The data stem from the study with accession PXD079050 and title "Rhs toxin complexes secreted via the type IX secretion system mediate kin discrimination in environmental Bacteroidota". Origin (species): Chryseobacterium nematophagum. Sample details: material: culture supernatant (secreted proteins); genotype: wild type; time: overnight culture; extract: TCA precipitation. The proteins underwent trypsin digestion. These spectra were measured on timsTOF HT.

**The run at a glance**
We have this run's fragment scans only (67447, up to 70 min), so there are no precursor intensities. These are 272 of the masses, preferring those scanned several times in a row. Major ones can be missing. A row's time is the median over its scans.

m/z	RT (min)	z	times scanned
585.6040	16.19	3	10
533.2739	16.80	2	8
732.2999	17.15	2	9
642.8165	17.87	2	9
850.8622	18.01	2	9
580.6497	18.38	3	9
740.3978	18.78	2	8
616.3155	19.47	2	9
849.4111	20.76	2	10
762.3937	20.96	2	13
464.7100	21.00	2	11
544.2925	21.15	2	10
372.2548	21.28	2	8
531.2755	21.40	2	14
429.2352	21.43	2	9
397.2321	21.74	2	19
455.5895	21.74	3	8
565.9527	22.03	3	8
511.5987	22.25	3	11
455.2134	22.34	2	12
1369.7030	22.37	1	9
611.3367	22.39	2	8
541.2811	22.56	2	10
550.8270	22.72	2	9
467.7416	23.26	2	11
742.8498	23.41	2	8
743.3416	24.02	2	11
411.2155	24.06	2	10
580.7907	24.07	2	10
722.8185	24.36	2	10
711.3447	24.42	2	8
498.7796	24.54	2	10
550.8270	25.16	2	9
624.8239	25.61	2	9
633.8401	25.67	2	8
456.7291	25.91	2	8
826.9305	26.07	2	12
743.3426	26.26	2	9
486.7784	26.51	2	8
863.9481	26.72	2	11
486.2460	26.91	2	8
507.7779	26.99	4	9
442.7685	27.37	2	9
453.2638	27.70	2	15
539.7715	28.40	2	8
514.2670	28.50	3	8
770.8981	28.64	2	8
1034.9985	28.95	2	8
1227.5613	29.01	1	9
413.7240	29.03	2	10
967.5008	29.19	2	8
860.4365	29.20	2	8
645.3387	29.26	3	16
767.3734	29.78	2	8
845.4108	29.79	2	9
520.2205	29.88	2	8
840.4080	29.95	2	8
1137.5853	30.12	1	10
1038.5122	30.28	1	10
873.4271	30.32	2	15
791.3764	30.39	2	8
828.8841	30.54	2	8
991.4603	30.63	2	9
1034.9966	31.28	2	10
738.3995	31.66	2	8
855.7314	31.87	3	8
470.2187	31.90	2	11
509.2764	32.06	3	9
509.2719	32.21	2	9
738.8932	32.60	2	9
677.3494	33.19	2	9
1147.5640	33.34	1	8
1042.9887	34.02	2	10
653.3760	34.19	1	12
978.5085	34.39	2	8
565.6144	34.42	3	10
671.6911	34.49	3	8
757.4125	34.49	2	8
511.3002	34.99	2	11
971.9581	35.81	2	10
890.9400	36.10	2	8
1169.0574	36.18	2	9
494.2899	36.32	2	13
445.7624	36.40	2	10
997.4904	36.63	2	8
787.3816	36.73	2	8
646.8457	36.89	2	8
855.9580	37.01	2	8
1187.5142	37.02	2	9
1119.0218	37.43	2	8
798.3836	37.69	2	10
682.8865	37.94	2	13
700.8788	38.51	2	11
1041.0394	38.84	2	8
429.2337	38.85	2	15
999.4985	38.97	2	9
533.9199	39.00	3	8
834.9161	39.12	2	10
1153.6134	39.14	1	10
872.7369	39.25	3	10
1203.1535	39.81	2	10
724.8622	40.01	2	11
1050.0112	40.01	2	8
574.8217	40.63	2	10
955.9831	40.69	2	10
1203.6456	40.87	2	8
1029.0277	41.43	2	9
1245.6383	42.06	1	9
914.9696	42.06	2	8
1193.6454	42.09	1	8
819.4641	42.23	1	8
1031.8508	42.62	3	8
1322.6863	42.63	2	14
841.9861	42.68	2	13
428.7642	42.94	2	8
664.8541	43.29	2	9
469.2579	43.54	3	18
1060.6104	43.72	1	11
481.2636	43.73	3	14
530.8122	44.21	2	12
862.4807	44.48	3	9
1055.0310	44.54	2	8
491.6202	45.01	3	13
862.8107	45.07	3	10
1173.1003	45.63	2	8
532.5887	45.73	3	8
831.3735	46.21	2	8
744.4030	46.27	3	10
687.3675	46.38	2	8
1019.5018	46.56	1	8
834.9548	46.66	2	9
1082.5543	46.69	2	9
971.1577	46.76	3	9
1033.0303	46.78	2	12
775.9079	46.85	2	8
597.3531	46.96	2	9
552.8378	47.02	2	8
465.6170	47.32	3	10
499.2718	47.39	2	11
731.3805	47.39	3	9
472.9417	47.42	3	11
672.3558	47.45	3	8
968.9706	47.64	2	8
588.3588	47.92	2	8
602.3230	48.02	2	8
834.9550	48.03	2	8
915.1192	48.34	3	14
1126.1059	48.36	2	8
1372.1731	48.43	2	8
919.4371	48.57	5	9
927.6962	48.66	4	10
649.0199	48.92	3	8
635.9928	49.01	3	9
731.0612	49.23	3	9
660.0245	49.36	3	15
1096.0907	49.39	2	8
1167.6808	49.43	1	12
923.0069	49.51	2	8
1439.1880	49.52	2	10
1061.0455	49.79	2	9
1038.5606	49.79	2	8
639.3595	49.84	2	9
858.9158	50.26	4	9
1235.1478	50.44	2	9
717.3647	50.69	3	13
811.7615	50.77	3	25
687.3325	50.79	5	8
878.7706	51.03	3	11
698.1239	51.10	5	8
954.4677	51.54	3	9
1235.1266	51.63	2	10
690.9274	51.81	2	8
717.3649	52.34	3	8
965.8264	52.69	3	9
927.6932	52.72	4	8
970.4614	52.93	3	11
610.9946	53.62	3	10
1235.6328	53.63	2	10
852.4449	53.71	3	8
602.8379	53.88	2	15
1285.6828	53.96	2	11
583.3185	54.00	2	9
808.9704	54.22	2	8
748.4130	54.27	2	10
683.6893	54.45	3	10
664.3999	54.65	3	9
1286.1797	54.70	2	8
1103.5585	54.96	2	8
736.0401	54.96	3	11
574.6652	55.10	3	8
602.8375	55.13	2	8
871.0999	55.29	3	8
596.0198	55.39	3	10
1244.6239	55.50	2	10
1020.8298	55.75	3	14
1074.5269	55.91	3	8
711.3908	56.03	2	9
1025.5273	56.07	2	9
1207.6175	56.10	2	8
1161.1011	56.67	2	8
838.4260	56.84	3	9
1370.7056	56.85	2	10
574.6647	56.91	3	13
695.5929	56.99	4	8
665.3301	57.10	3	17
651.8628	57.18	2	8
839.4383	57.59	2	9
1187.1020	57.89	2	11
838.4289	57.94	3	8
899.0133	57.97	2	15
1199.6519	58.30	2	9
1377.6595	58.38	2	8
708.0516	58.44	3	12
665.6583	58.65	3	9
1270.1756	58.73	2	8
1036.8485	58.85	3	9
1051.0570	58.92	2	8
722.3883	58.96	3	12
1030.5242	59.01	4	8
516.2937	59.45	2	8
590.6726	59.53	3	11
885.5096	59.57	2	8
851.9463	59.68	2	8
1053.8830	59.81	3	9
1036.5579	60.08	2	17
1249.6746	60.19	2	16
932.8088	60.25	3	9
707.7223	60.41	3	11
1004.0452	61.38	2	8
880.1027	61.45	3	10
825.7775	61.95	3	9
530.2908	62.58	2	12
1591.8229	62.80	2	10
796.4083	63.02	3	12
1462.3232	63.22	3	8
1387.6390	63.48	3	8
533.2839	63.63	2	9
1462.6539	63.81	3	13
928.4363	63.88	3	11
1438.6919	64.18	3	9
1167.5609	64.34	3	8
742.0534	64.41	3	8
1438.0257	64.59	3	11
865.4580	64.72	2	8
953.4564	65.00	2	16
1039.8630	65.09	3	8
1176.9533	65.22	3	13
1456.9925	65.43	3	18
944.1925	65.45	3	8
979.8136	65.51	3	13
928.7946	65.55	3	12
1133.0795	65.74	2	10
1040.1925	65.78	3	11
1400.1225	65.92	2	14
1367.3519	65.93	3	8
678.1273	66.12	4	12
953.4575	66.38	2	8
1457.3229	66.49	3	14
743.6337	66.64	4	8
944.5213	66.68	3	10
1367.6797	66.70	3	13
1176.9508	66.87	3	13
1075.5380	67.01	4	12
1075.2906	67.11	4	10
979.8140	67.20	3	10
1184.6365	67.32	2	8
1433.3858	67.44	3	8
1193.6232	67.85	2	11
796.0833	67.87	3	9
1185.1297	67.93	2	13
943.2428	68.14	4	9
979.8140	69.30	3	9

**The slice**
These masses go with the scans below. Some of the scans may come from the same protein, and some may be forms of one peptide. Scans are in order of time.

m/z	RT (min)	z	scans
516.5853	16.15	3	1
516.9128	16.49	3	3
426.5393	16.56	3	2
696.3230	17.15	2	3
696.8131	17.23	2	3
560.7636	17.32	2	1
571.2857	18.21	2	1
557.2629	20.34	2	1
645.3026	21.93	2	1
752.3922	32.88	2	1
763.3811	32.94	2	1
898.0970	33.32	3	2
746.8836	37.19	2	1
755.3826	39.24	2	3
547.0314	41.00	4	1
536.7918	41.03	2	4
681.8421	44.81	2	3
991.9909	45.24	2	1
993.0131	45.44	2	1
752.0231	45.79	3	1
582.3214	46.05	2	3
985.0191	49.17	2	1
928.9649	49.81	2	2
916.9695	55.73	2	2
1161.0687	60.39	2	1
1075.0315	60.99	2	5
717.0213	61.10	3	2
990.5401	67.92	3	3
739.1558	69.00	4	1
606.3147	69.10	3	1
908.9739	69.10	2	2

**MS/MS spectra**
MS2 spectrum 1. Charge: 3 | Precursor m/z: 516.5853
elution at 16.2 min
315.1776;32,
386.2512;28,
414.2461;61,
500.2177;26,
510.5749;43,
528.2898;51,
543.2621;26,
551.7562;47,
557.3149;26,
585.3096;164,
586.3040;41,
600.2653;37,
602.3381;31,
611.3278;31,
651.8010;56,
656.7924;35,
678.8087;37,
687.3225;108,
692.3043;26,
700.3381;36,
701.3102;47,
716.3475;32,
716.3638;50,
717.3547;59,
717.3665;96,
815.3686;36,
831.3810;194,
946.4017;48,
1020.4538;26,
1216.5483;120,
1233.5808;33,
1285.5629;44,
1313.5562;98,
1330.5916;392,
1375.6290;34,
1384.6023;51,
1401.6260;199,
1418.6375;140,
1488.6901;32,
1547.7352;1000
Ranked matches: {"RGTVNGMDDRNNAK": "high"}
Protein: Elongation factor G (fusA, A0A3M7LG00)
What each peak is: 602.3381 = y(5) | 717.3665 = y(6) | 1020.4538 = y(9) | 315.1776 = b(3) | 414.2461 = b(4) | 528.2898 = b(5) | 585.3096 = b(6) | 716.3475 = b(7) | 831.3810 = b(8) | 946.4017 = b(9) | 551.7562 = b(10)^2+ | 1216.5483 = b(11) | 1330.5916 = b(12) | 1401.6260 = b(13) | 701.3102 = b(13)^2+ | 700.3381 = y(6)-17 | 815.3686 = y(7)-17 | 687.3225 = y(13)-18^2+ | 600.2653 = b(11)-17^2+ | 1313.5562 = b(12)-17 | 656.7924 = b(12)-18^2+ | 1384.6023 = b(13)-17 | 692.3043 = b(13)-18^2+ | 386.2512 = a(4) | 557.3149 = a(6) | 510.5749 = precursor-18^3+ | 1547.7352 = precursor | 500.2177 = internal-DRNN

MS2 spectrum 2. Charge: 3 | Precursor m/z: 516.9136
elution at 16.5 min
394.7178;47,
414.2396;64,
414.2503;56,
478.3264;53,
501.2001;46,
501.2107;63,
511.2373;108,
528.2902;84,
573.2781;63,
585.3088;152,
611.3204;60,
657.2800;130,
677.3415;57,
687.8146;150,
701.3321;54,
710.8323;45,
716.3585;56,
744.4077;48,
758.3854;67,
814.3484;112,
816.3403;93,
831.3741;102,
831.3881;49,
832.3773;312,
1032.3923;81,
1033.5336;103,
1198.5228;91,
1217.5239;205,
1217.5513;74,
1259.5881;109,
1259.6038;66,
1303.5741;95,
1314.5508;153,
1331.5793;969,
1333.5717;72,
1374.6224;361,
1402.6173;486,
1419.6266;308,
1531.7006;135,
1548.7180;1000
Against scan 1, this peptide measures about 0.98 Da heavier. Shared peaks include that scan's b(4), b(5), b(6), b(7) and b(8). Moved by the same mass: that scan's b(11) to 1217.5239, b(12) to 1331.5793, b(13) to 1402.6173.
Ranked matches: {"RGTVNGMDDRN(deam)NAK": "low", "RGTVNGMDDRNN(deam)AK": "very low", "RGTVNGMDDR(cit)NNAK": "very low"}
Too few site-determining ions to place the modification firmly.
Protein: Elongation factor G (fusA, A0A3M7LG00)
What each peak is (top candidate): 414.2503 = b(4) | 528.2902 = b(5) | 585.3088 = b(6) | 716.3585 = b(7) | 831.3741 = b(8) | 1217.5239 = b(11) | 1331.5793 = b(12) | 1402.6173 = b(13) | 701.3321 = y(6)-17 | 816.3403 = y(7)-17 | 1374.6224 = y(13)-18 | 687.8146 = y(13)-18^2+ | 814.3484 = b(8)-17 | 1314.5508 = b(12)-17 | 657.2800 = b(12)-18^2+ | 511.2373 = precursor-17^3+ | 1548.7180 = precursor

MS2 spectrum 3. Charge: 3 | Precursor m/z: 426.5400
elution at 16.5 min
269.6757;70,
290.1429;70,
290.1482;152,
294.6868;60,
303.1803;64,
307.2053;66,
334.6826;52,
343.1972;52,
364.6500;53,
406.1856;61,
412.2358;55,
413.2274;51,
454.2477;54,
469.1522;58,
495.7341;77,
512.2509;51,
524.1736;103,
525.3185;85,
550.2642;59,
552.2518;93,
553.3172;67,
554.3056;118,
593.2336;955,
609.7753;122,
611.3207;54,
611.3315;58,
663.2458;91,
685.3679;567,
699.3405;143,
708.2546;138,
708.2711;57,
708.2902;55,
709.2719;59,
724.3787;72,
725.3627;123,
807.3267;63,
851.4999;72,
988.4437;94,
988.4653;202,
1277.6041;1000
Ranked matches: {"RRGTVN(deam)GMDDR": "high"}
Protein: Elongation factor G (fusA, A0A3M7LG00)
What each peak is: 290.1482 = y(2) | 593.2336 = y(5) | 708.2546 = y(6) | 807.3267 = y(7) | 685.3679 = b(6) | 343.1972 = b(6)^2+ | 988.4653 = b(9) | 552.2518 = b(10)^2+ | 454.2477 = b(4)-17 | 553.3172 = b(5)-17 | 334.6826 = b(6)-17^2+ | 724.3787 = b(7)-18 | 725.3627 = b(7)-17 | 1277.6041 = precursor

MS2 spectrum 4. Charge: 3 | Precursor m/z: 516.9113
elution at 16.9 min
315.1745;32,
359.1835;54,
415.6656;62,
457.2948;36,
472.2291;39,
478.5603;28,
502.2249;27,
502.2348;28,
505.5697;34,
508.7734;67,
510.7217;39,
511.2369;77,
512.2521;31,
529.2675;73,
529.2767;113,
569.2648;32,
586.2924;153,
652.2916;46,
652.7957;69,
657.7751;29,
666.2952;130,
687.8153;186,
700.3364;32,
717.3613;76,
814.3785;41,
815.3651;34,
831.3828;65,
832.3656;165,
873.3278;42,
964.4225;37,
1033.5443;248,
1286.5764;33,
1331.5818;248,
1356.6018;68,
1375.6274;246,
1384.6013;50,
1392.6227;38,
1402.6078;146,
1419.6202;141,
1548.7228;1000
Against scan 1, the neutral mass is about 0.98 Da heavier. The peaks in common include that scan's b(3) and y(6). Shifted by that mass: scan 1's b(5) to 529.2767, b(6) to 586.2924, b(8) to 832.3656, b(12) to 1331.5818, b(13) to 1402.6078.
Ranked matches: {"RGTVN(deam)GMDDRNNAK": "fairly high"}
Protein: Elongation factor G (fusA, A0A3M7LG00)
What each peak is: 717.3613 = y(6) | 359.1835 = y(6)^2+ | 510.7217 = y(9)^2+ | 1392.6227 = y(13) | 315.1745 = b(3) | 529.2767 = b(5) | 586.2924 = b(6) | 832.3656 = b(8) | 1331.5818 = b(12) | 666.2952 = b(12)^2+ | 1402.6078 = b(13) | 700.3364 = y(6)-17 | 814.3785 = y(7)-18 | 815.3651 = y(7)-17 | 502.2249 = y(9)-17^2+ | 687.8153 = y(13)-18^2+ | 512.2521 = b(5)-17 | 569.2648 = b(6)-17 | 657.7751 = b(12)-17^2+ | 1384.6013 = b(13)-18 | 511.2369 = precursor-17^3+ | 1548.7228 = precursor

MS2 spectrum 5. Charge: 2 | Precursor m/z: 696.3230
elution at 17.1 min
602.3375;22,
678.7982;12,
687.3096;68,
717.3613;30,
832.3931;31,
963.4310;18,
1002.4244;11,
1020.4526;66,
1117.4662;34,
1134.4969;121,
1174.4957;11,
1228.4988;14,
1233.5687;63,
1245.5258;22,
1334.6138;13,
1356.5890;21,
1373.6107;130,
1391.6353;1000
Against scan 1, this peptide measures about 156.10 Da lighter. Shared peaks include scan 1's y(5), y(6) and y(9). Moved by the same mass: that scan's b(12) to 1174.4957 (b(11) here), b(13) to 1245.5258 (b(12) here).
Ranked matches: {"GTVNGMDDRNNAK": "high"}
Protein: Elongation factor G (fusA, A0A3M7LG00)
What each peak is: 602.3375 = y(5) | 717.3613 = y(6) | 832.3931 = y(7) | 963.4310 = y(8) | 1020.4526 = y(9) | 1134.4969 = y(10) | 1233.5687 = y(11) | 1334.6138 = y(12) | 1174.4957 = b(11) | 1245.5258 = b(12) | 1117.4662 = y(10)-17 | 1228.4988 = b(12)-17 | 687.3096 = precursor-18^2+ | 1391.6353 = precursor

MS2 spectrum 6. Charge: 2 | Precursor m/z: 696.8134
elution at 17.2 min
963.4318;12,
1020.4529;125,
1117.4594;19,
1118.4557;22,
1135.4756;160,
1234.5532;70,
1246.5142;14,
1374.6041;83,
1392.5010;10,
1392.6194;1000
Compared with scan 5, this peptide measures about 0.98 Da heavier. Shared peaks include scan 5's y(8) and y(9). Shifted by that mass: scan 5's b(12) to 1246.5142, y(10) to 1135.4756, y(11) to 1234.5532.
Ranked matches: {"GTVN(deam)GMDDRNNAK": "fairly high"}
Protein: Elongation factor G (fusA, A0A3M7LG00)
What each peak is: 963.4318 = y(8) | 1020.4529 = y(9) | 1135.4756 = y(10) | 1234.5532 = y(11) | 1246.5142 = b(12) | 1117.4594 = y(10)-18 | 1118.4557 = y(10)-17 | 1392.6194 = precursor

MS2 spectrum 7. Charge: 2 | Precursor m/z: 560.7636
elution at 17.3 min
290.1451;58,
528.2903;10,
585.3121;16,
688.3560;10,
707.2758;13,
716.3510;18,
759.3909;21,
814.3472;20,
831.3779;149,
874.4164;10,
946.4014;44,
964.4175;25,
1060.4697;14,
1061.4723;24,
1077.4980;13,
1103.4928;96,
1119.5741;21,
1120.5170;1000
Against scan 1, this peptide measures about 427.22 Da lighter. The peaks in common include that scan's b(5), b(6), b(7), b(8) and b(9). Moved by the same mass: scan 1's y(6) to 290.1451 (y(2) here).
Ranked matches: {"RGTVNGMDDR": "high"}
Protein: Elongation factor G (fusA, A0A3M7LG00)
What each peak is: 290.1451 = y(2) | 707.2758 = y(6) | 964.4175 = y(9) | 528.2903 = b(5) | 585.3121 = b(6) | 716.3510 = b(7) | 831.3779 = b(8) | 946.4014 = b(9) | 814.3472 = b(8)-17 | 688.3560 = a(7) | 1120.5170 = precursor

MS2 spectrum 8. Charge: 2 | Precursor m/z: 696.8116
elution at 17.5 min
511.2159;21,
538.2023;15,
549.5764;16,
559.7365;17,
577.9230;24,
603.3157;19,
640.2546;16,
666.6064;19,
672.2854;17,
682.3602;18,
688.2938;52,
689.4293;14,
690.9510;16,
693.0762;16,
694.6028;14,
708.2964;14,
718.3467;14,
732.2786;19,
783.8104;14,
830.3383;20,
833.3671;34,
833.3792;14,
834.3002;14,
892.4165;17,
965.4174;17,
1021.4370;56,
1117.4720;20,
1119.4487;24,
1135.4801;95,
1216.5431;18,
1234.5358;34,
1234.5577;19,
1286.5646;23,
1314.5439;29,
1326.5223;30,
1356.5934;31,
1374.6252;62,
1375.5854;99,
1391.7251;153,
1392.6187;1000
Ranked matches: {"GTVNGMDDR(cit)NNAK": "low", "GTVNGMDDRN(deam)NAK": "very low", "GTVNGMDDRNN(deam)AK": "very low"}
Too few site-determining ions to place the modification firmly.
Protein: Elongation factor G (fusA, A0A3M7LG00), if the peptide is right
What each peak is (top candidate): 603.3157 = y(5) | 718.3467 = y(6) | 833.3792 = y(7) | 1021.4370 = y(9) | 511.2159 = y(9)^2+ | 1135.4801 = y(10) | 1234.5577 = y(11) | 1117.4720 = y(10)-18 | 559.7365 = y(10)-17^2+ | 1216.5431 = y(11)-18 | 688.2938 = precursor-17^2+ | 1392.6187 = precursor

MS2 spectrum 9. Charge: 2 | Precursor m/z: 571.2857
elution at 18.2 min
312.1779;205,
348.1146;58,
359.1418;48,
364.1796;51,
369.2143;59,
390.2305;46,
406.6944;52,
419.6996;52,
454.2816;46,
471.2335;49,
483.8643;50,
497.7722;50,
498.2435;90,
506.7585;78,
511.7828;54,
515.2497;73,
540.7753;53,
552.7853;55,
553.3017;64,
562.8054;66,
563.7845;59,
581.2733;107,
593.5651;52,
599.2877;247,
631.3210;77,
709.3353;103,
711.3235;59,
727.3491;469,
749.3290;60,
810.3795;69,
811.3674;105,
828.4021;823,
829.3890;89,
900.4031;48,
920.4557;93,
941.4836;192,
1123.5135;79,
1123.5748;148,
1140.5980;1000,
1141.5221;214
Ranked matches: {"EALTQTAN(deam)HR": "fairly high"}
Protein: Elongation factor G (fusA, A0A3M7LG00)
What each peak is: 312.1779 = y(2) | 498.2435 = y(4) | 599.2877 = y(5) | 727.3491 = y(6) | 364.1796 = y(6)^2+ | 828.4021 = y(7) | 941.4836 = y(8) | 506.7585 = y(9)^2+ | 581.2733 = y(5)-18 | 709.3353 = y(6)-18 | 810.3795 = y(7)-18 | 811.3674 = y(7)-17

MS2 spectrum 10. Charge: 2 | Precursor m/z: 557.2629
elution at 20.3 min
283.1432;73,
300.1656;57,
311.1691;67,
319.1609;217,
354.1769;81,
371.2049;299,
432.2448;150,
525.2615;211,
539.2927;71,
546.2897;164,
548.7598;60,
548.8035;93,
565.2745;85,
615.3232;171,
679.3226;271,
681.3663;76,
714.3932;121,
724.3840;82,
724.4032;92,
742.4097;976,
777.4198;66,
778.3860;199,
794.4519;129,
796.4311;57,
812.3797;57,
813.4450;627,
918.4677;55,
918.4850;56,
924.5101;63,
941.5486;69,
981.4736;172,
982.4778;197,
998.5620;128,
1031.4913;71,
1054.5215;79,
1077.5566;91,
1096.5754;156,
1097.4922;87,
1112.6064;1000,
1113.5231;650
Ranked matches: {"MGFVNKM(ox)DR": "fairly high"}
Protein: Elongation factor G (fusA, A0A3M7LG00)
What each peak is: 565.2745 = y(4) | 283.1432 = y(4)^2+ | 679.3226 = y(5) | 778.3860 = y(6) | 982.4778 = y(8) | 615.3232 = y(5)-64 | 714.3932 = y(6)-64 | 918.4850 = y(8)-64 | 525.2615 = precursor-64^2+ | 548.7598 = precursor-17^2+ | 1113.5231 = precursor

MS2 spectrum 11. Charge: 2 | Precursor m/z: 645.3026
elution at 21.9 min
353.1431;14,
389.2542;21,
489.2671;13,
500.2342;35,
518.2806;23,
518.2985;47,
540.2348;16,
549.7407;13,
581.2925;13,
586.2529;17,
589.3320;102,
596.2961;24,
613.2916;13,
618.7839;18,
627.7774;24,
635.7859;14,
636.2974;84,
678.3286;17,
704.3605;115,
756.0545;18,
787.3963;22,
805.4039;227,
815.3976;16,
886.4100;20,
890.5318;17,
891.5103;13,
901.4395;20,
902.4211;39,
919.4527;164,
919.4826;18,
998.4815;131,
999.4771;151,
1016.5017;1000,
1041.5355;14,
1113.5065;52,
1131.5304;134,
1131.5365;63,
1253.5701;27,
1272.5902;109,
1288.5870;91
Ranked matches: {"GTDPNTDAEITR": "high"}
Protein: Elongation factor G (fusA, A0A3M7LG00)
What each peak is: 389.2542 = y(3) | 518.2985 = y(4) | 589.3320 = y(5) | 704.3605 = y(6) | 805.4039 = y(7) | 919.4527 = y(8) | 1016.5017 = y(9) | 1131.5304 = y(10) | 586.2529 = b(6) | 787.3963 = y(7)-18 | 901.4395 = y(8)-18 | 902.4211 = y(8)-17 | 998.4815 = y(9)-18 | 999.4771 = y(9)-17 | 500.2342 = y(9)-17^2+ | 1113.5065 = y(10)-18 | 353.1431 = b(4)-18 | 636.2974 = precursor-18^2+

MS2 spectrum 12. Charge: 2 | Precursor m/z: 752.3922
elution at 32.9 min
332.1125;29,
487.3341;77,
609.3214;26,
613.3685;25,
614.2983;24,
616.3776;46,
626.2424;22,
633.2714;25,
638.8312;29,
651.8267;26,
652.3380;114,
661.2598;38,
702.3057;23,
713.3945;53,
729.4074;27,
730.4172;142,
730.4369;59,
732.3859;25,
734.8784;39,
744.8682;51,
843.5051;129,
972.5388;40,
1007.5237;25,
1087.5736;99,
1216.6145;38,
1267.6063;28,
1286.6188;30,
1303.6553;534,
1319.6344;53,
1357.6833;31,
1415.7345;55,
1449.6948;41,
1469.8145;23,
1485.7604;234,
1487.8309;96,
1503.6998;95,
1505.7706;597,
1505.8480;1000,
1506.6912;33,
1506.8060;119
Ranked matches: {"SISEDEINEALRK": "high"}
Protein: Elongation factor G (fusA, A0A3M7LG00)
What each peak is: 487.3341 = y(4) | 616.3776 = y(5) | 730.4172 = y(6) | 843.5051 = y(7) | 972.5388 = y(8) | 1087.5736 = y(9) | 1216.6145 = y(10) | 1303.6553 = y(11) | 652.3380 = y(11)^2+ | 661.2598 = b(6) | 1357.6833 = b(12) | 713.3945 = y(6)-17 | 1286.6188 = y(11)-17 | 633.2714 = a(6)

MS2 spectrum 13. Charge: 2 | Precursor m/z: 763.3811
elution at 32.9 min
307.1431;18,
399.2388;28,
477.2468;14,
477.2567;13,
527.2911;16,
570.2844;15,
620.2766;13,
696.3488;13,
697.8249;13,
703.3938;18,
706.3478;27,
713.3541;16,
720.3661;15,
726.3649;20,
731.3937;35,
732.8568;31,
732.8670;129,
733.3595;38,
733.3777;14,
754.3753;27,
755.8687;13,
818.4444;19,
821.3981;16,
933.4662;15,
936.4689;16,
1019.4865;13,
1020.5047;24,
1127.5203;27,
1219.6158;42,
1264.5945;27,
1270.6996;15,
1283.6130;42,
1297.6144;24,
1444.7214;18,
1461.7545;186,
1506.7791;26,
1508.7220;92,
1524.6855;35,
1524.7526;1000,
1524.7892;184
Ranked matches: {"NKGVQFM(ox)LDAVC(cam)K": "fairly high"}
Protein: Elongation factor G (fusA, A0A3M7LG00)
What each peak is: 307.1431 = y(2) | 477.2468 = y(4) | 1127.5203 = y(9) | 1283.6130 = y(11) | 706.3478 = y(12)^2+ | 399.2388 = b(4) | 527.2911 = b(5) | 821.3981 = b(7) | 1219.6158 = b(11) | 754.3753 = precursor-18^2+

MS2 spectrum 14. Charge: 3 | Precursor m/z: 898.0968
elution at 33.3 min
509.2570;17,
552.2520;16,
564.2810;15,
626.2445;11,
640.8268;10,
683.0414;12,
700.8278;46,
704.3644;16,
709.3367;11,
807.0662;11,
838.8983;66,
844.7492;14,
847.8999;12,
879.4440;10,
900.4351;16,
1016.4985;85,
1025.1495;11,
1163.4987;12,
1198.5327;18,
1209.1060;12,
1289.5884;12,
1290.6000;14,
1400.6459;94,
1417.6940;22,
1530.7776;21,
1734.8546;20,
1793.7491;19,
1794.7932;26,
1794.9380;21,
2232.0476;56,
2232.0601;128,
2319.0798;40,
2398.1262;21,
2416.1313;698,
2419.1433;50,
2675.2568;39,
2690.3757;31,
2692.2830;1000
Ranked matches: {"YLPSPMDKDDIKGTDPNTDAEITR": "fairly high"}
Protein: Elongation factor G (fusA, A0A3M7LG00)
What each peak is: 704.3644 = y(6) | 1016.4985 = y(9) | 1289.5884 = y(12) | 1417.6940 = y(13) | 1530.7776 = y(14) | 2232.0476 = y(20) | 2319.0798 = y(21) | 2416.1313 = y(22) | 838.8983 = b(15)^2+ | 2398.1262 = y(22)-18 | 2692.2830 = precursor | 1290.6000 = y(12) M+1

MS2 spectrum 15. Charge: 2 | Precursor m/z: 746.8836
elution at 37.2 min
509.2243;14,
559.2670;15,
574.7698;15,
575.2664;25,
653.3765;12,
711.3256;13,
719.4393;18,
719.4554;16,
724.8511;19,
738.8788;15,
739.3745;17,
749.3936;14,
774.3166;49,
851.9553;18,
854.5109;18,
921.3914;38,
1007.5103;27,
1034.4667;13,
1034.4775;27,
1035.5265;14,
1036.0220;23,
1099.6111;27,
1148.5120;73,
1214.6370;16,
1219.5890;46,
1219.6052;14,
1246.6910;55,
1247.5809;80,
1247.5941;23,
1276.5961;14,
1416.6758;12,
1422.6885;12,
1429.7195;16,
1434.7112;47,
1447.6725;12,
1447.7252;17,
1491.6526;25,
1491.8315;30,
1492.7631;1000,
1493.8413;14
Ranked matches: {"MDRQGADFLNVVK": "high"}
Protein: Elongation factor G (fusA, A0A3M7LG00)
What each peak is: 719.4393 = y(6) | 1246.6910 = y(11) | 774.3166 = b(7) | 921.3914 = b(8) | 1034.4775 = b(9) | 1148.5120 = b(10) | 574.7698 = b(10)^2+ | 1247.5809 = b(11) | 509.2243 = b(9)-17^2+ | 1219.5890 = a(11) | 1492.7631 = precursor

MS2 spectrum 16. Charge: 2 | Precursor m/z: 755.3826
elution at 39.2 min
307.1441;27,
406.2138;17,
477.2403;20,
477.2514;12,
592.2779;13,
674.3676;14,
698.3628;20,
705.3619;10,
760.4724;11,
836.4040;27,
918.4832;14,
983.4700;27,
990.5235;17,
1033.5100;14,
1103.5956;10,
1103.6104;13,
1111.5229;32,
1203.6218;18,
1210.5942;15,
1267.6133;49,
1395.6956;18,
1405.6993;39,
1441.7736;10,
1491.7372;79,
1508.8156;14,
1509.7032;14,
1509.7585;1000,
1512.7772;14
Relative to scan 13, this peptide measures about 16.00 Da lighter. Shared peaks include scan 13's y(2) and y(4). Moved by the same mass, divided by the ion's charge: scan 13's b(11) to 1203.6218, y(9) to 1111.5229, y(11) to 1267.6133, y(12)^2+ to 698.3628.
Ranked matches: {"NKGVQFMLDAVC(cam)K": "high"}
Protein: Elongation factor G (fusA, A0A3M7LG00)
What each peak is: 307.1441 = y(2) | 406.2138 = y(3) | 477.2514 = y(4) | 592.2779 = y(5) | 705.3619 = y(6) | 836.4040 = y(7) | 983.4700 = y(8) | 1111.5229 = y(9) | 1210.5942 = y(10) | 1267.6133 = y(11) | 1395.6956 = y(12) | 698.3628 = y(12)^2+ | 674.3676 = b(6) | 918.4832 = b(8) | 1033.5100 = b(9) | 1203.6218 = b(11) | 1509.7585 = precursor

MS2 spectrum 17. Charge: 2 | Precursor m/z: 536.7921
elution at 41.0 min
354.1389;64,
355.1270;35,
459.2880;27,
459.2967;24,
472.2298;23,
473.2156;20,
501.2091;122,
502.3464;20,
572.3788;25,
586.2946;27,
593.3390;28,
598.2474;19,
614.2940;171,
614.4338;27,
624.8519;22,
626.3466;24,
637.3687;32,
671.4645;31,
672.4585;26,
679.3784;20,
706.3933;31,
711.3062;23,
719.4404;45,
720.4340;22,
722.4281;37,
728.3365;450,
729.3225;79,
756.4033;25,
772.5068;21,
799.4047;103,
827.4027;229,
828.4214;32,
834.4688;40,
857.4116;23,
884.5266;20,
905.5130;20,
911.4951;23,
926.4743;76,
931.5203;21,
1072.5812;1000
Ranked matches: unidentified

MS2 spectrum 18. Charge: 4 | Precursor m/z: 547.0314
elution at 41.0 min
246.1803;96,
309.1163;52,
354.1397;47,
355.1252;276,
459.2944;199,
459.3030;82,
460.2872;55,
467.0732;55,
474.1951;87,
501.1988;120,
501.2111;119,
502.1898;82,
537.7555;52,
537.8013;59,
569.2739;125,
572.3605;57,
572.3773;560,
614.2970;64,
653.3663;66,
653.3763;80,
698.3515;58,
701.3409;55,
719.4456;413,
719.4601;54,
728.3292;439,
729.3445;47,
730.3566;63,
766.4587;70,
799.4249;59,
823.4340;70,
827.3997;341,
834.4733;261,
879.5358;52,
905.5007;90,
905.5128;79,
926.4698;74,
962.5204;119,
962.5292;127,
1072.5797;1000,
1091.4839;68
Ranked matches: {"M(ox)GFVNKMDRQGADFLNVVK": "low", "MGFVNKM(ox)DRQGADFLNVVK": "low"}
Too few site-determining ions to place the modification firmly.
Protein: Elongation factor G (fusA, A0A3M7LG00)
What each peak is (top candidate): 246.1803 = y(2) | 459.2944 = y(4) | 572.3773 = y(5) | 719.4456 = y(6) | 834.4733 = y(7) | 905.5128 = y(8) | 962.5292 = y(9) | 614.2970 = b(16)^3+ | 1072.5797 = y(10)-18

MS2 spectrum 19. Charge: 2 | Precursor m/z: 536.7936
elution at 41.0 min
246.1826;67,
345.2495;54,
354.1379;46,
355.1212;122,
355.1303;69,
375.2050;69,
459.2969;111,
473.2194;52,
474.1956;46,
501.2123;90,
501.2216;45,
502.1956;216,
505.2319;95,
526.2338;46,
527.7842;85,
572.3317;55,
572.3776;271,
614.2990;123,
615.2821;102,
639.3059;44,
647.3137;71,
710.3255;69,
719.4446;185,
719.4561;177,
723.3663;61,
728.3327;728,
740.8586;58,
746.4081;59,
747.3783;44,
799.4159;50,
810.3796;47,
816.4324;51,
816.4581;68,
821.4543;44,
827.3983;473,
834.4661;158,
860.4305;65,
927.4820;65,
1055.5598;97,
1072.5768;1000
Compared with scan 15, the neutral mass is about 420.18 Da lighter. Shared peaks include that scan's y(6). Moved by the same mass: that scan's b(7) to 354.1379 (b(4) here), b(8) to 501.2123 (b(5) here), b(9) to 614.2990 (b(6) here), b(10) to 728.3327 (b(7) here), b(11) to 827.3983 (b(8) here).
Ranked matches: {"QGAD(-h2o)FLNVVK": "medium"}
Protein: Elongation factor G (fusA, A0A3M7LG00), if the peptide is right
What each peak is: 246.1826 = y(2) | 345.2495 = y(3) | 459.2969 = y(4) | 572.3776 = y(5) | 719.4446 = y(6) | 816.4581 = y(7) | 354.1379 = b(4) | 501.2123 = b(5) | 614.2990 = b(6) | 728.3327 = b(7) | 827.3983 = b(8) | 927.4820 = y(9)-17 | 710.3255 = b(7)-18 | 810.3796 = b(8)-17 | 527.7842 = precursor-18^2+ | 1072.5768 = precursor | 375.2050 = internal-FLN

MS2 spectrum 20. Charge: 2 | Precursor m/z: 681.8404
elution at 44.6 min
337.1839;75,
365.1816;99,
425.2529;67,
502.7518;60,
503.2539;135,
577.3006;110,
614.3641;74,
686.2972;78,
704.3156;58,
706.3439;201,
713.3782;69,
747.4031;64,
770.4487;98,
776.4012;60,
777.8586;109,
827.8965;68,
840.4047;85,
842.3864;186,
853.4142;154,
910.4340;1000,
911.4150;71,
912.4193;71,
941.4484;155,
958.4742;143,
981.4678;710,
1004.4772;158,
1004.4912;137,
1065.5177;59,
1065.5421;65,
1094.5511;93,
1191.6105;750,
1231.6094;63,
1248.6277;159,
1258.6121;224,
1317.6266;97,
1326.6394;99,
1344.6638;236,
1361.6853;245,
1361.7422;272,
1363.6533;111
Ranked matches: {"NGPLAGFEVEAMK": "high"}
Protein: Elongation factor G (fusA, A0A3M7LG00)
What each peak is: 577.3006 = y(5) | 706.3439 = y(6) | 853.4142 = y(7) | 910.4340 = y(8) | 981.4678 = y(9) | 1094.5511 = y(10) | 1191.6105 = y(11) | 1248.6277 = y(12) | 1231.6094 = y(12)-17 | 365.1816 = b(4)-17

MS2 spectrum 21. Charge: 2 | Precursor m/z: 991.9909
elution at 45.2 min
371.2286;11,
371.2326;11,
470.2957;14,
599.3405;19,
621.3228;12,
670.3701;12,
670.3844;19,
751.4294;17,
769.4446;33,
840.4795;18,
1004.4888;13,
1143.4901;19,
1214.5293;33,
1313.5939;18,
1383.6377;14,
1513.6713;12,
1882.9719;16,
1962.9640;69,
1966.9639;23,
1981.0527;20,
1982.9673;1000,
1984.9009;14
Ranked matches: {"EKLVEAVADYDETLMEK": "fairly high"}
Protein: Elongation factor G (fusA, A0A3M7LG00)
What each peak is: 621.3228 = y(5) | 1143.4901 = y(9) | 1214.5293 = y(10) | 1313.5939 = y(11) | 1513.6713 = y(13) | 371.2286 = b(3) | 470.2957 = b(4) | 599.3405 = b(5) | 670.3701 = b(6) | 769.4446 = b(7) | 840.4795 = b(8) | 751.4294 = b(7)-18 | 1982.9673 = precursor

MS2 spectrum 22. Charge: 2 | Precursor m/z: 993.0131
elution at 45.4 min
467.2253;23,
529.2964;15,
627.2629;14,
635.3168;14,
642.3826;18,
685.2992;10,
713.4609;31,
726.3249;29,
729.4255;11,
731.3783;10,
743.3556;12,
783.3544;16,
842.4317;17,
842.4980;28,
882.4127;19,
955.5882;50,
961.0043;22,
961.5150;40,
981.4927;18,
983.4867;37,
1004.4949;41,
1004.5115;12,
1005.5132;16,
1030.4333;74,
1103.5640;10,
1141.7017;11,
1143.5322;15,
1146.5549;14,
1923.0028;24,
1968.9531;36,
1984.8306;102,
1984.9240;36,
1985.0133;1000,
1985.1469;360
Ranked matches: {"KATIDLSIIPM(ox)TC(cam)GSSFK": "fairly high"}
Protein: Elongation factor G (fusA, A0A3M7LG00)
What each peak is: 685.2992 = y(6) | 1030.4333 = y(9) | 1143.5322 = y(10) | 529.2964 = b(5) | 642.3826 = b(6) | 729.4255 = b(7) | 842.4980 = b(8) | 955.5882 = b(9) | 961.0043 = precursor-64^2+ | 1985.0133 = precursor

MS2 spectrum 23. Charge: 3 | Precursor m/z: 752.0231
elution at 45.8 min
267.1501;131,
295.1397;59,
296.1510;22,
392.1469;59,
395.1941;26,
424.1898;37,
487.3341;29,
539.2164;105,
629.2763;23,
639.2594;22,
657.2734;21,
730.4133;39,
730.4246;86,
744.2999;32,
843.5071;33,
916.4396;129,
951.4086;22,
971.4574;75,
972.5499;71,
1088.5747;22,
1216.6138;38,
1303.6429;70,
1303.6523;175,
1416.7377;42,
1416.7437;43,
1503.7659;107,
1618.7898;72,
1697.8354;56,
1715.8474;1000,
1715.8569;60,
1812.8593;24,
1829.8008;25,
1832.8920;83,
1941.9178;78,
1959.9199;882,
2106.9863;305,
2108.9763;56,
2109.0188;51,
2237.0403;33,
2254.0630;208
Compared with scan 12, this peptide measures about 750.28 Da heavier. The peaks in common include that scan's y(4), y(6), y(7), y(8), y(10) and y(11).
Ranked matches: {"FFEDPDSISEDEINEALRK": "high"}
Protein: Elongation factor G (fusA, A0A3M7LG00)
What each peak is: 487.3341 = y(4) | 730.4246 = y(6) | 843.5071 = y(7) | 972.5499 = y(8) | 1216.6138 = y(10) | 1303.6523 = y(11) | 1416.7377 = y(12) | 1503.7659 = y(13) | 1618.7898 = y(14) | 1715.8474 = y(15) | 1959.9199 = y(17) | 2106.9863 = y(18) | 295.1397 = b(2) | 424.1898 = b(3) | 539.2164 = b(4) | 951.4086 = b(8) | 1697.8354 = y(15)-18 | 1812.8593 = y(16)-18 | 1941.9178 = y(17)-18 | 971.4574 = y(17)-18^2+ | 267.1501 = a(2) | 2254.0630 = precursor | 392.1469 = internal-FED | 629.2763 = internal-PDSISE

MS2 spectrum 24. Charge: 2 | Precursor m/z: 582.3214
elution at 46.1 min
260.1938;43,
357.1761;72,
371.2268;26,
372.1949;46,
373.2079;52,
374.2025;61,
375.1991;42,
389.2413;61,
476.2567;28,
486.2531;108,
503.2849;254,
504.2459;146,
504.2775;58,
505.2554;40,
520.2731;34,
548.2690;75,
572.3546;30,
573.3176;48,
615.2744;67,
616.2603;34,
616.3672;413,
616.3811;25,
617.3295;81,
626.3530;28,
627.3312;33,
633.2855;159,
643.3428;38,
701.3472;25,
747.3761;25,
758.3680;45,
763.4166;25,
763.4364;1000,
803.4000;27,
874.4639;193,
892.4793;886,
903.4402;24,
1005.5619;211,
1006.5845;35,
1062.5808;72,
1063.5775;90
Ranked matches: {"TGLEFINEIK": "high"}
Protein: Elongation factor G (fusA, A0A3M7LG00)
What each peak is: 260.1938 = y(2) | 389.2413 = y(3) | 503.2849 = y(4) | 616.3672 = y(5) | 763.4364 = y(6) | 892.4793 = y(7) | 1005.5619 = y(8) | 1062.5808 = y(9) | 548.2690 = b(5) | 371.2268 = y(3)-18 | 486.2531 = y(4)-17 | 874.4639 = y(7)-18 | 643.3428 = b(6)-18 | 758.3680 = b(7)-17 | 520.2731 = a(5) | 573.3176 = precursor-18^2+ | 357.1761 = internal-INE | 504.2459 = internal-EFIN | 1063.5775 = y(9) M+1

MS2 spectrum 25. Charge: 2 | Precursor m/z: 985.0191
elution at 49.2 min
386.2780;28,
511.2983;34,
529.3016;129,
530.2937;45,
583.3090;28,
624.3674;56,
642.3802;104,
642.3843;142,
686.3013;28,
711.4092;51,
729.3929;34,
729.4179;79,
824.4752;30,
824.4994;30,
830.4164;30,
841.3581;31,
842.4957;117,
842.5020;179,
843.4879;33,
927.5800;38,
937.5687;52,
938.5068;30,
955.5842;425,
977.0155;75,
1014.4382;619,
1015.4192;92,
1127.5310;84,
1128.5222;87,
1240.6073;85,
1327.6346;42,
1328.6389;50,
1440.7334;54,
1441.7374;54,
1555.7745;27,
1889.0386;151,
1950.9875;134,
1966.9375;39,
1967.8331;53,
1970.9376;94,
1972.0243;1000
Against scan 22, the neutral mass is about 15.99 Da lighter. Recurring here: that scan's b(5), b(6), b(7), b(8) and b(9). Shifted by that mass: that scan's y(9) to 1014.4382, y(10) to 1127.5310.
Ranked matches: {"KATIDLSIIPMTC(cam)GSSFK": "fairly high"}
Protein: Elongation factor G (fusA, A0A3M7LG00)
What each peak is: 1014.4382 = y(9) | 1127.5310 = y(10) | 1240.6073 = y(11) | 1327.6346 = y(12) | 1440.7334 = y(13) | 1555.7745 = y(14) | 529.3016 = b(5) | 642.3802 = b(6) | 729.4179 = b(7) | 842.4957 = b(8) | 955.5842 = b(9) | 624.3674 = b(6)-18 | 711.4092 = b(7)-18 | 824.4994 = b(8)-18 | 937.5687 = b(9)-18 | 1328.6389 = y(12) M+1 | 1441.7374 = y(13) M+1

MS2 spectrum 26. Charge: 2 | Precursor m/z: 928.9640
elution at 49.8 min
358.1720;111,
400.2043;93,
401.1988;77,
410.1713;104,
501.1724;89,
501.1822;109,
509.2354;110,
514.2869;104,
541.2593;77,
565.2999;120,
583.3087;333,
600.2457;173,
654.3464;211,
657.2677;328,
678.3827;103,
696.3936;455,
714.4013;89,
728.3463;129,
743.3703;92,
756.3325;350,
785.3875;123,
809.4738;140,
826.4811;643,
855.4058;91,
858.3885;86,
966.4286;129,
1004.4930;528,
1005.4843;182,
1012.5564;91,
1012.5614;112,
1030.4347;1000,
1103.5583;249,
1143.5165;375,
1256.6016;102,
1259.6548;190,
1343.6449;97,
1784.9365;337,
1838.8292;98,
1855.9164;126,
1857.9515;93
Against scan 22, this peptide measures about 128.10 Da lighter. Recurring here: scan 22's y(9) and y(10). Moved by the same mass: that scan's b(5) to 401.1988 (b(4) here), b(6) to 514.2869 (b(5) here), b(8) to 714.4013 (b(7) here).
Ranked matches: {"ATIDLSIIPM(ox)TC(cam)GSSFK": "fairly high"}
Protein: Elongation factor G (fusA, A0A3M7LG00)
What each peak is: 1030.4347 = y(9) | 1143.5165 = y(10) | 1256.6016 = y(11) | 1343.6449 = y(12) | 401.1988 = b(4) | 514.2869 = b(5) | 714.4013 = b(7) | 966.4286 = y(9)-64 | 583.3087 = b(6)-18 | 696.3936 = b(7)-18 | 809.4738 = b(8)-18

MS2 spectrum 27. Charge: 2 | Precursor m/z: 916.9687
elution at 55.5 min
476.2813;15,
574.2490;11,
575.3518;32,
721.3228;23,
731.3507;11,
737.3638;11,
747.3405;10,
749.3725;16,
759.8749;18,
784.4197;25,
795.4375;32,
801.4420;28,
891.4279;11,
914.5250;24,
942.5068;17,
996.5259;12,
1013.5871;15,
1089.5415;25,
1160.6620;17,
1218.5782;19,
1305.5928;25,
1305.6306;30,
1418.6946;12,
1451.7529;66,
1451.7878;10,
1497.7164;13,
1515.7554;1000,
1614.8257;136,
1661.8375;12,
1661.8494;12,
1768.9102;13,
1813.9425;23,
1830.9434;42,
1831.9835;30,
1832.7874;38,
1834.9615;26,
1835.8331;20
Ranked matches: {"AFVPLSEM(ox)FGYVTSLR": "high"}
Protein: Elongation factor G (fusA, A0A3M7LG00)
What each peak is: 476.2813 = y(4) | 575.3518 = y(5) | 795.4375 = y(7) | 942.5068 = y(8) | 1089.5415 = y(9) | 1218.5782 = y(10) | 1305.6306 = y(11) | 1418.6946 = y(12) | 1515.7554 = y(13) | 1614.8257 = y(14) | 891.4279 = b(8) | 1451.7529 = y(13)-64 | 749.3725 = y(13)-18^2+ | 721.3228 = internal-PLSEM(ox)F

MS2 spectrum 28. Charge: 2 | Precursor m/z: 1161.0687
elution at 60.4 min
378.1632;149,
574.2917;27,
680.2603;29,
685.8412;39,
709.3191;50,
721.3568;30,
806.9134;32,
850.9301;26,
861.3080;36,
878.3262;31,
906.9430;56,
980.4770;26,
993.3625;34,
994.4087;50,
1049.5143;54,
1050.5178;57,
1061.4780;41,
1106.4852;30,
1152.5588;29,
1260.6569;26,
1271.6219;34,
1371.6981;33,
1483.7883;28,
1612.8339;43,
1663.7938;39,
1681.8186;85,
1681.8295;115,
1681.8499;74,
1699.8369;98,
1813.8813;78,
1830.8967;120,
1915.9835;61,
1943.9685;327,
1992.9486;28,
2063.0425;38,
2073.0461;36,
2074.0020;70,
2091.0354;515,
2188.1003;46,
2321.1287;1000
Ranked matches: {"TGDTLSDEKNPIVLESMIFPD": "high"}
Protein: Elongation factor G (fusA, A0A3M7LG00)
What each peak is: 378.1632 = y(3) | 709.3191 = y(6) | 1050.5178 = y(9) | 1260.6569 = y(11) | 1061.4780 = b(10) | 1271.6219 = b(12) | 685.8412 = b(13)^2+ | 1483.7883 = b(14) | 1612.8339 = b(15) | 806.9134 = b(15)^2+ | 1699.8369 = b(16) | 1830.8967 = b(17) | 1943.9685 = b(18) | 2091.0354 = b(19) | 2188.1003 = b(20) | 1681.8295 = b(16)-18 | 1813.8813 = b(17)-17 | 906.9430 = b(17)-18^2+ | 2073.0461 = b(19)-18 | 2074.0020 = b(19)-17 | 1915.9835 = a(18) | 2063.0425 = a(19) | 1152.5588 = precursor-17^2+ | 2321.1287 = precursor

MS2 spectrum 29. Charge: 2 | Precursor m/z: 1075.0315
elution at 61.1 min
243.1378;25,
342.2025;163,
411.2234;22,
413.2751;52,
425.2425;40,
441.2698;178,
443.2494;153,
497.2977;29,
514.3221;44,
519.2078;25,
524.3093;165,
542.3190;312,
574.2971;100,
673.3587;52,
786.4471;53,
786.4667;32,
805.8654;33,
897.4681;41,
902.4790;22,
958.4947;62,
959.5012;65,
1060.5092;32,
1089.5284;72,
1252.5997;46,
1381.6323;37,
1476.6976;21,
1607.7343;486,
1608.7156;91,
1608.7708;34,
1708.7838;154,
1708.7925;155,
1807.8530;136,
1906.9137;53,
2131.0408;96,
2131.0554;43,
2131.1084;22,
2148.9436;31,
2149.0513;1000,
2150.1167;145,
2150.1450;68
Ranked matches: {"LEVVTPEEYMGDIVGDLNR": "high"}
Protein: Elongation factor G (fusA, A0A3M7LG00)
What each peak is: 574.2971 = y(5) | 673.3587 = y(6) | 786.4471 = y(7) | 958.4947 = y(9) | 1089.5284 = y(10) | 1252.5997 = y(11) | 1381.6323 = y(12) | 1607.7343 = y(14) | 1708.7838 = y(15) | 1807.8530 = y(16) | 1906.9137 = y(17) | 243.1378 = b(2) | 342.2025 = b(3) | 441.2698 = b(4) | 542.3190 = b(5) | 897.4681 = b(8) | 1060.5092 = b(9) | 1476.6976 = b(13) | 524.3093 = b(5)-18 | 413.2751 = a(4) | 514.3221 = a(5) | 2149.0513 = precursor | 519.2078 = internal-PEEY | 959.5012 = y(9) M+1

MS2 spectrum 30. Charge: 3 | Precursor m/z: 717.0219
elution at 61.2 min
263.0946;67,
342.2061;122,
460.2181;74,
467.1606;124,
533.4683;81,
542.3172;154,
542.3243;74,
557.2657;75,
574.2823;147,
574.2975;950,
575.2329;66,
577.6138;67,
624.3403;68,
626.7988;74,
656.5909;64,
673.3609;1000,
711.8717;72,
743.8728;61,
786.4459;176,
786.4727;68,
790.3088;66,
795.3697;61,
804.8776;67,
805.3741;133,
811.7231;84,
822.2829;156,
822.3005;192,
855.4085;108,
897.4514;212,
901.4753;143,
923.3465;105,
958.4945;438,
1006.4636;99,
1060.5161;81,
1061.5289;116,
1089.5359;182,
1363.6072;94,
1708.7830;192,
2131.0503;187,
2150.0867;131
Same neutral mass as scan 29, at another charge and at about the same time. Shared peaks include scan 29's b(8), b(9), y(5), y(6), y(7), y(9), y(10) and y(15).
Ranked matches: {"LEVVTPEEYMGDIVGDLNR": "high"}
Protein: Elongation factor G (fusA, A0A3M7LG00)
What each peak is: 574.2975 = y(5) | 673.3609 = y(6) | 786.4459 = y(7) | 901.4753 = y(8) | 958.4945 = y(9) | 1089.5359 = y(10) | 626.7988 = y(11)^2+ | 1708.7830 = y(15) | 342.2061 = b(3) | 542.3172 = b(5) | 897.4514 = b(8) | 1060.5161 = b(9) | 1363.6072 = b(12) | 557.2657 = y(5)-17 | 795.3697 = y(14)-18^2+ | 467.1606 = internal-YMGD

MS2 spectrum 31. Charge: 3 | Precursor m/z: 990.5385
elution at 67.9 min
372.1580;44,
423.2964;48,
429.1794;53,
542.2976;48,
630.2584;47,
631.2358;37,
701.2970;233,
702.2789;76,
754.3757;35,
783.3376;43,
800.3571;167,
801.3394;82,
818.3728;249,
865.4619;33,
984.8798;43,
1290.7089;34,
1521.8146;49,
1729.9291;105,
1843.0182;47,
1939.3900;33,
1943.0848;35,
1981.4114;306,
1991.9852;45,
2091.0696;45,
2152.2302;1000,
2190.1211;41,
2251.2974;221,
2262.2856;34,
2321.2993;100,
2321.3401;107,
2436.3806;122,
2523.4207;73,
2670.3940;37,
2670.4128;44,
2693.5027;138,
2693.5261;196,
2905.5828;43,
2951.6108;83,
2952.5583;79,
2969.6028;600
Ranked matches: {"EM(ox)LGSNAVPIVLPIGAEEDFKGVVDLIK": "fairly high"}
Protein: Elongation factor G (fusA, A0A3M7LG00)
What each peak is: 1729.9291 = y(16) | 865.4619 = y(16)^2+ | 1843.0182 = y(17) | 2152.2302 = y(20) | 2251.2974 = y(21) | 2436.3806 = y(23) | 2523.4207 = y(24) | 1290.7089 = y(25)^2+ | 2693.5027 = y(26) | 818.3728 = b(8) | 372.1580 = b(3)-18 | 429.1794 = b(4)-18 | 630.2584 = b(6)-18 | 631.2358 = b(6)-17 | 701.2970 = b(7)-18 | 702.2789 = b(7)-17 | 754.3757 = b(8)-64 | 800.3571 = b(8)-18 | 801.3394 = b(8)-17 | 2969.6028 = precursor | 423.2964 = internal-PIVL

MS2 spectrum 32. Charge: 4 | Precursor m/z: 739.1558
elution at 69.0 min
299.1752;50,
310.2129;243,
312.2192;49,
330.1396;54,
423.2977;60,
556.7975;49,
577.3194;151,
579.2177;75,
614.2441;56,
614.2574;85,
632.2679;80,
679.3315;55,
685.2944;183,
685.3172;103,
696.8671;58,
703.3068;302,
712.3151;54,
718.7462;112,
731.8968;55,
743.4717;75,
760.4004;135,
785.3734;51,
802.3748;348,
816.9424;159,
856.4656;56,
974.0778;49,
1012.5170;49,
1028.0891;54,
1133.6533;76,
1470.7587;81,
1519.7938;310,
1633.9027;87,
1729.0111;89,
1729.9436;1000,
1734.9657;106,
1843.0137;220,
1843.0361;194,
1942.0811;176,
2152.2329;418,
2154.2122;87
Compared with scan 31, the neutral mass is about 16.00 Da lighter. Shared peaks include scan 31's y(16), y(17) and y(20). Shifted by that mass: that scan's b(8) to 802.3748.
Ranked matches: {"EMLGSNAVPIVLPIGAEEDFKGVVDLIK": "fairly high"}
Protein: Elongation factor G (fusA, A0A3M7LG00)
What each peak is: 743.4717 = y(7) | 1133.6533 = y(10) | 731.8968 = y(13)^2+ | 1519.7938 = y(14) | 760.4004 = y(14)^2+ | 816.9424 = y(15)^2+ | 1729.9436 = y(16) | 577.3194 = y(16)^3+ | 1843.0137 = y(17) | 1942.0811 = y(18) | 1028.0891 = y(19)^2+ | 2152.2329 = y(20) | 632.2679 = b(6) | 703.3068 = b(7) | 802.3748 = b(8) | 1012.5170 = b(10) | 856.4656 = y(16)-18^2+ | 614.2574 = b(6)-18 | 685.2944 = b(7)-18 | 310.2129 = internal-VPI | 330.1396 = internal-GSNA | 423.2977 = internal-PIVL

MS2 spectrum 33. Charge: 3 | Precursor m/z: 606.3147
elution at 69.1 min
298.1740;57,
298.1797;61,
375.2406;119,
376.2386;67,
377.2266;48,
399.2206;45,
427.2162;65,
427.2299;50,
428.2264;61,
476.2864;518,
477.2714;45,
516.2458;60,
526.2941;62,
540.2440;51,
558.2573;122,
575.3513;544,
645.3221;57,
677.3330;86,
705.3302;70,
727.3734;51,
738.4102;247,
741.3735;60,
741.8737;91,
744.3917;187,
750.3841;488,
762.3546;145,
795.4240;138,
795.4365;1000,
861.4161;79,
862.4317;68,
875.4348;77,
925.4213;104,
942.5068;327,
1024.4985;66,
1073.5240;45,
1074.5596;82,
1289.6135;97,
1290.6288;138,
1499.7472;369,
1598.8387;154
Against scan 27, this peptide measures about 16.00 Da lighter. The peaks in common include that scan's y(4), y(5), y(7) and y(8). Moved by the same mass: scan 27's b(8) to 875.4348, y(9) to 1073.5240, y(11) to 1289.6135, y(13) to 1499.7472, y(14) to 1598.8387.
Ranked matches: {"AFVPLSEMFGYVTSLR": "high"}
Protein: Elongation factor G (fusA, A0A3M7LG00)
What each peak is: 375.2406 = y(3) | 476.2864 = y(4) | 575.3513 = y(5) | 738.4102 = y(6) | 795.4365 = y(7) | 942.5068 = y(8) | 1073.5240 = y(9) | 1289.6135 = y(11) | 645.3221 = y(11)^2+ | 1499.7472 = y(13) | 750.3841 = y(13)^2+ | 1598.8387 = y(14) | 744.3917 = b(7) | 875.4348 = b(8) | 741.3735 = y(13)-18^2+ | 741.8737 = y(13)-17^2+ | 298.1740 = internal-PLS | 427.2162 = internal-PLSE | 558.2573 = internal-PLSEM | 705.3302 = internal-PLSEMF

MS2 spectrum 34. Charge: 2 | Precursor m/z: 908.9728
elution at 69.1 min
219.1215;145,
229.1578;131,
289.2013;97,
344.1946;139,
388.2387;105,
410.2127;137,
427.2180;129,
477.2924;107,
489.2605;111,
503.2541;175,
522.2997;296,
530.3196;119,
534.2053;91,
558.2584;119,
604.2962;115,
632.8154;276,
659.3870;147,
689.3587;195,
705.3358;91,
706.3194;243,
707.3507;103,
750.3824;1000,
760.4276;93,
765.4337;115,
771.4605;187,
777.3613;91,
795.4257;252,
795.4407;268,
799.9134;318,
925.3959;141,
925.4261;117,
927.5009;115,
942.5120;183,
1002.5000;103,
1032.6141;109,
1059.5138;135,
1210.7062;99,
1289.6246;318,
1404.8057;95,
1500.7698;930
Same neutral mass as scan 33, in a different charge state and at about the same time. Shared peaks include scan 33's y(7), y(8), y(11) and y(13)^2+.
Ranked matches: {"AFVPLSEMFGYVTSLR": "fairly high"}
Protein: Elongation factor G (fusA, A0A3M7LG00)
What each peak is: 795.4407 = y(7) | 942.5120 = y(8) | 1289.6246 = y(11) | 750.3824 = y(13)^2+ | 799.9134 = y(14)^2+ | 427.2180 = internal-PLSE | 558.2584 = internal-PLSEM

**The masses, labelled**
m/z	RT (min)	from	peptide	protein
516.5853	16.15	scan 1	RGTVNGMDDRNNAK	fusA
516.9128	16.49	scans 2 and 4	RGTVN(deam)GMDDRNNAK	fusA
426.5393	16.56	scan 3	RRGTVN(deam)GMDDR	fusA
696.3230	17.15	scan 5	GTVNGMDDRNNAK	fusA
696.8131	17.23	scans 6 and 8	GTVN(deam)GMDDRNNAK	fusA
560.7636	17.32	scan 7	RGTVNGMDDR	fusA
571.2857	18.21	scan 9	EALTQTAN(deam)HR	fusA
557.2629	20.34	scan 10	MGFVNKM(ox)DR	fusA
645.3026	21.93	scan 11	GTDPNTDAEITR	fusA
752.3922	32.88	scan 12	SISEDEINEALRK	fusA
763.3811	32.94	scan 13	NKGVQFM(ox)LDAVC(cam)K	fusA
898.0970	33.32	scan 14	YLPSPMDKDDIKGTDPNTDAEITR	fusA
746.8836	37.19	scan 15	MDRQGADFLNVVK	fusA
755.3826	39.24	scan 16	NKGVQFMLDAVC(cam)K	fusA
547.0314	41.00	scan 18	M(ox)GFVNKMDRQGADFLNVVK (site uncertain)	fusA
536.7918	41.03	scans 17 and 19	QGAD(-h2o)FLNVVK (uncertain)	fusA, if the peptide is right
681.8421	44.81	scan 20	NGPLAGFEVEAMK	fusA
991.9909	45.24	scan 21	EKLVEAVADYDETLMEK	fusA
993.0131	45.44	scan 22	KATIDLSIIPM(ox)TC(cam)GSSFK	fusA
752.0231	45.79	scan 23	FFEDPDSISEDEINEALRK	fusA
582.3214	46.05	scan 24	TGLEFINEIK	fusA
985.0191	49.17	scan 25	KATIDLSIIPMTC(cam)GSSFK	fusA
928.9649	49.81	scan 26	ATIDLSIIPM(ox)TC(cam)GSSFK	fusA
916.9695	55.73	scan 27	AFVPLSEM(ox)FGYVTSLR	fusA
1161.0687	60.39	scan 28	TGDTLSDEKNPIVLESMIFPD	fusA
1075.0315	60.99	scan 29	LEVVTPEEYMGDIVGDLNR	fusA
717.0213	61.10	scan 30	LEVVTPEEYMGDIVGDLNR	fusA
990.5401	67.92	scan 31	EM(ox)LGSNAVPIVLPIGAEEDFKGVVDLIK	fusA
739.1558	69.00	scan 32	EMLGSNAVPIVLPIGAEEDFKGVVDLIK	fusA
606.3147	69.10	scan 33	AFVPLSEMFGYVTSLR	fusA
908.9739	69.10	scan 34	AFVPLSEMFGYVTSLR	fusA

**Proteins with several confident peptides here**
- Scans 1, 2, 3, 4, 5, 6, 7, 9, 10, 11, 12, 13, 14, 15, 16, 18, 20, 21, 22, 23, 24, 25, 26, 27, 28, 29, 30, 31, 32, 33 and 34: 22 peptides of Elongation factor G (fusA, A0A3M7LG00). These scans cover residues 142-160, 164-191, 224-313, 397-417, 496-505, 533-542, 564-576, 620-653 and 657-672 of its 705 residues. Scans 8 and 19 may belong here too.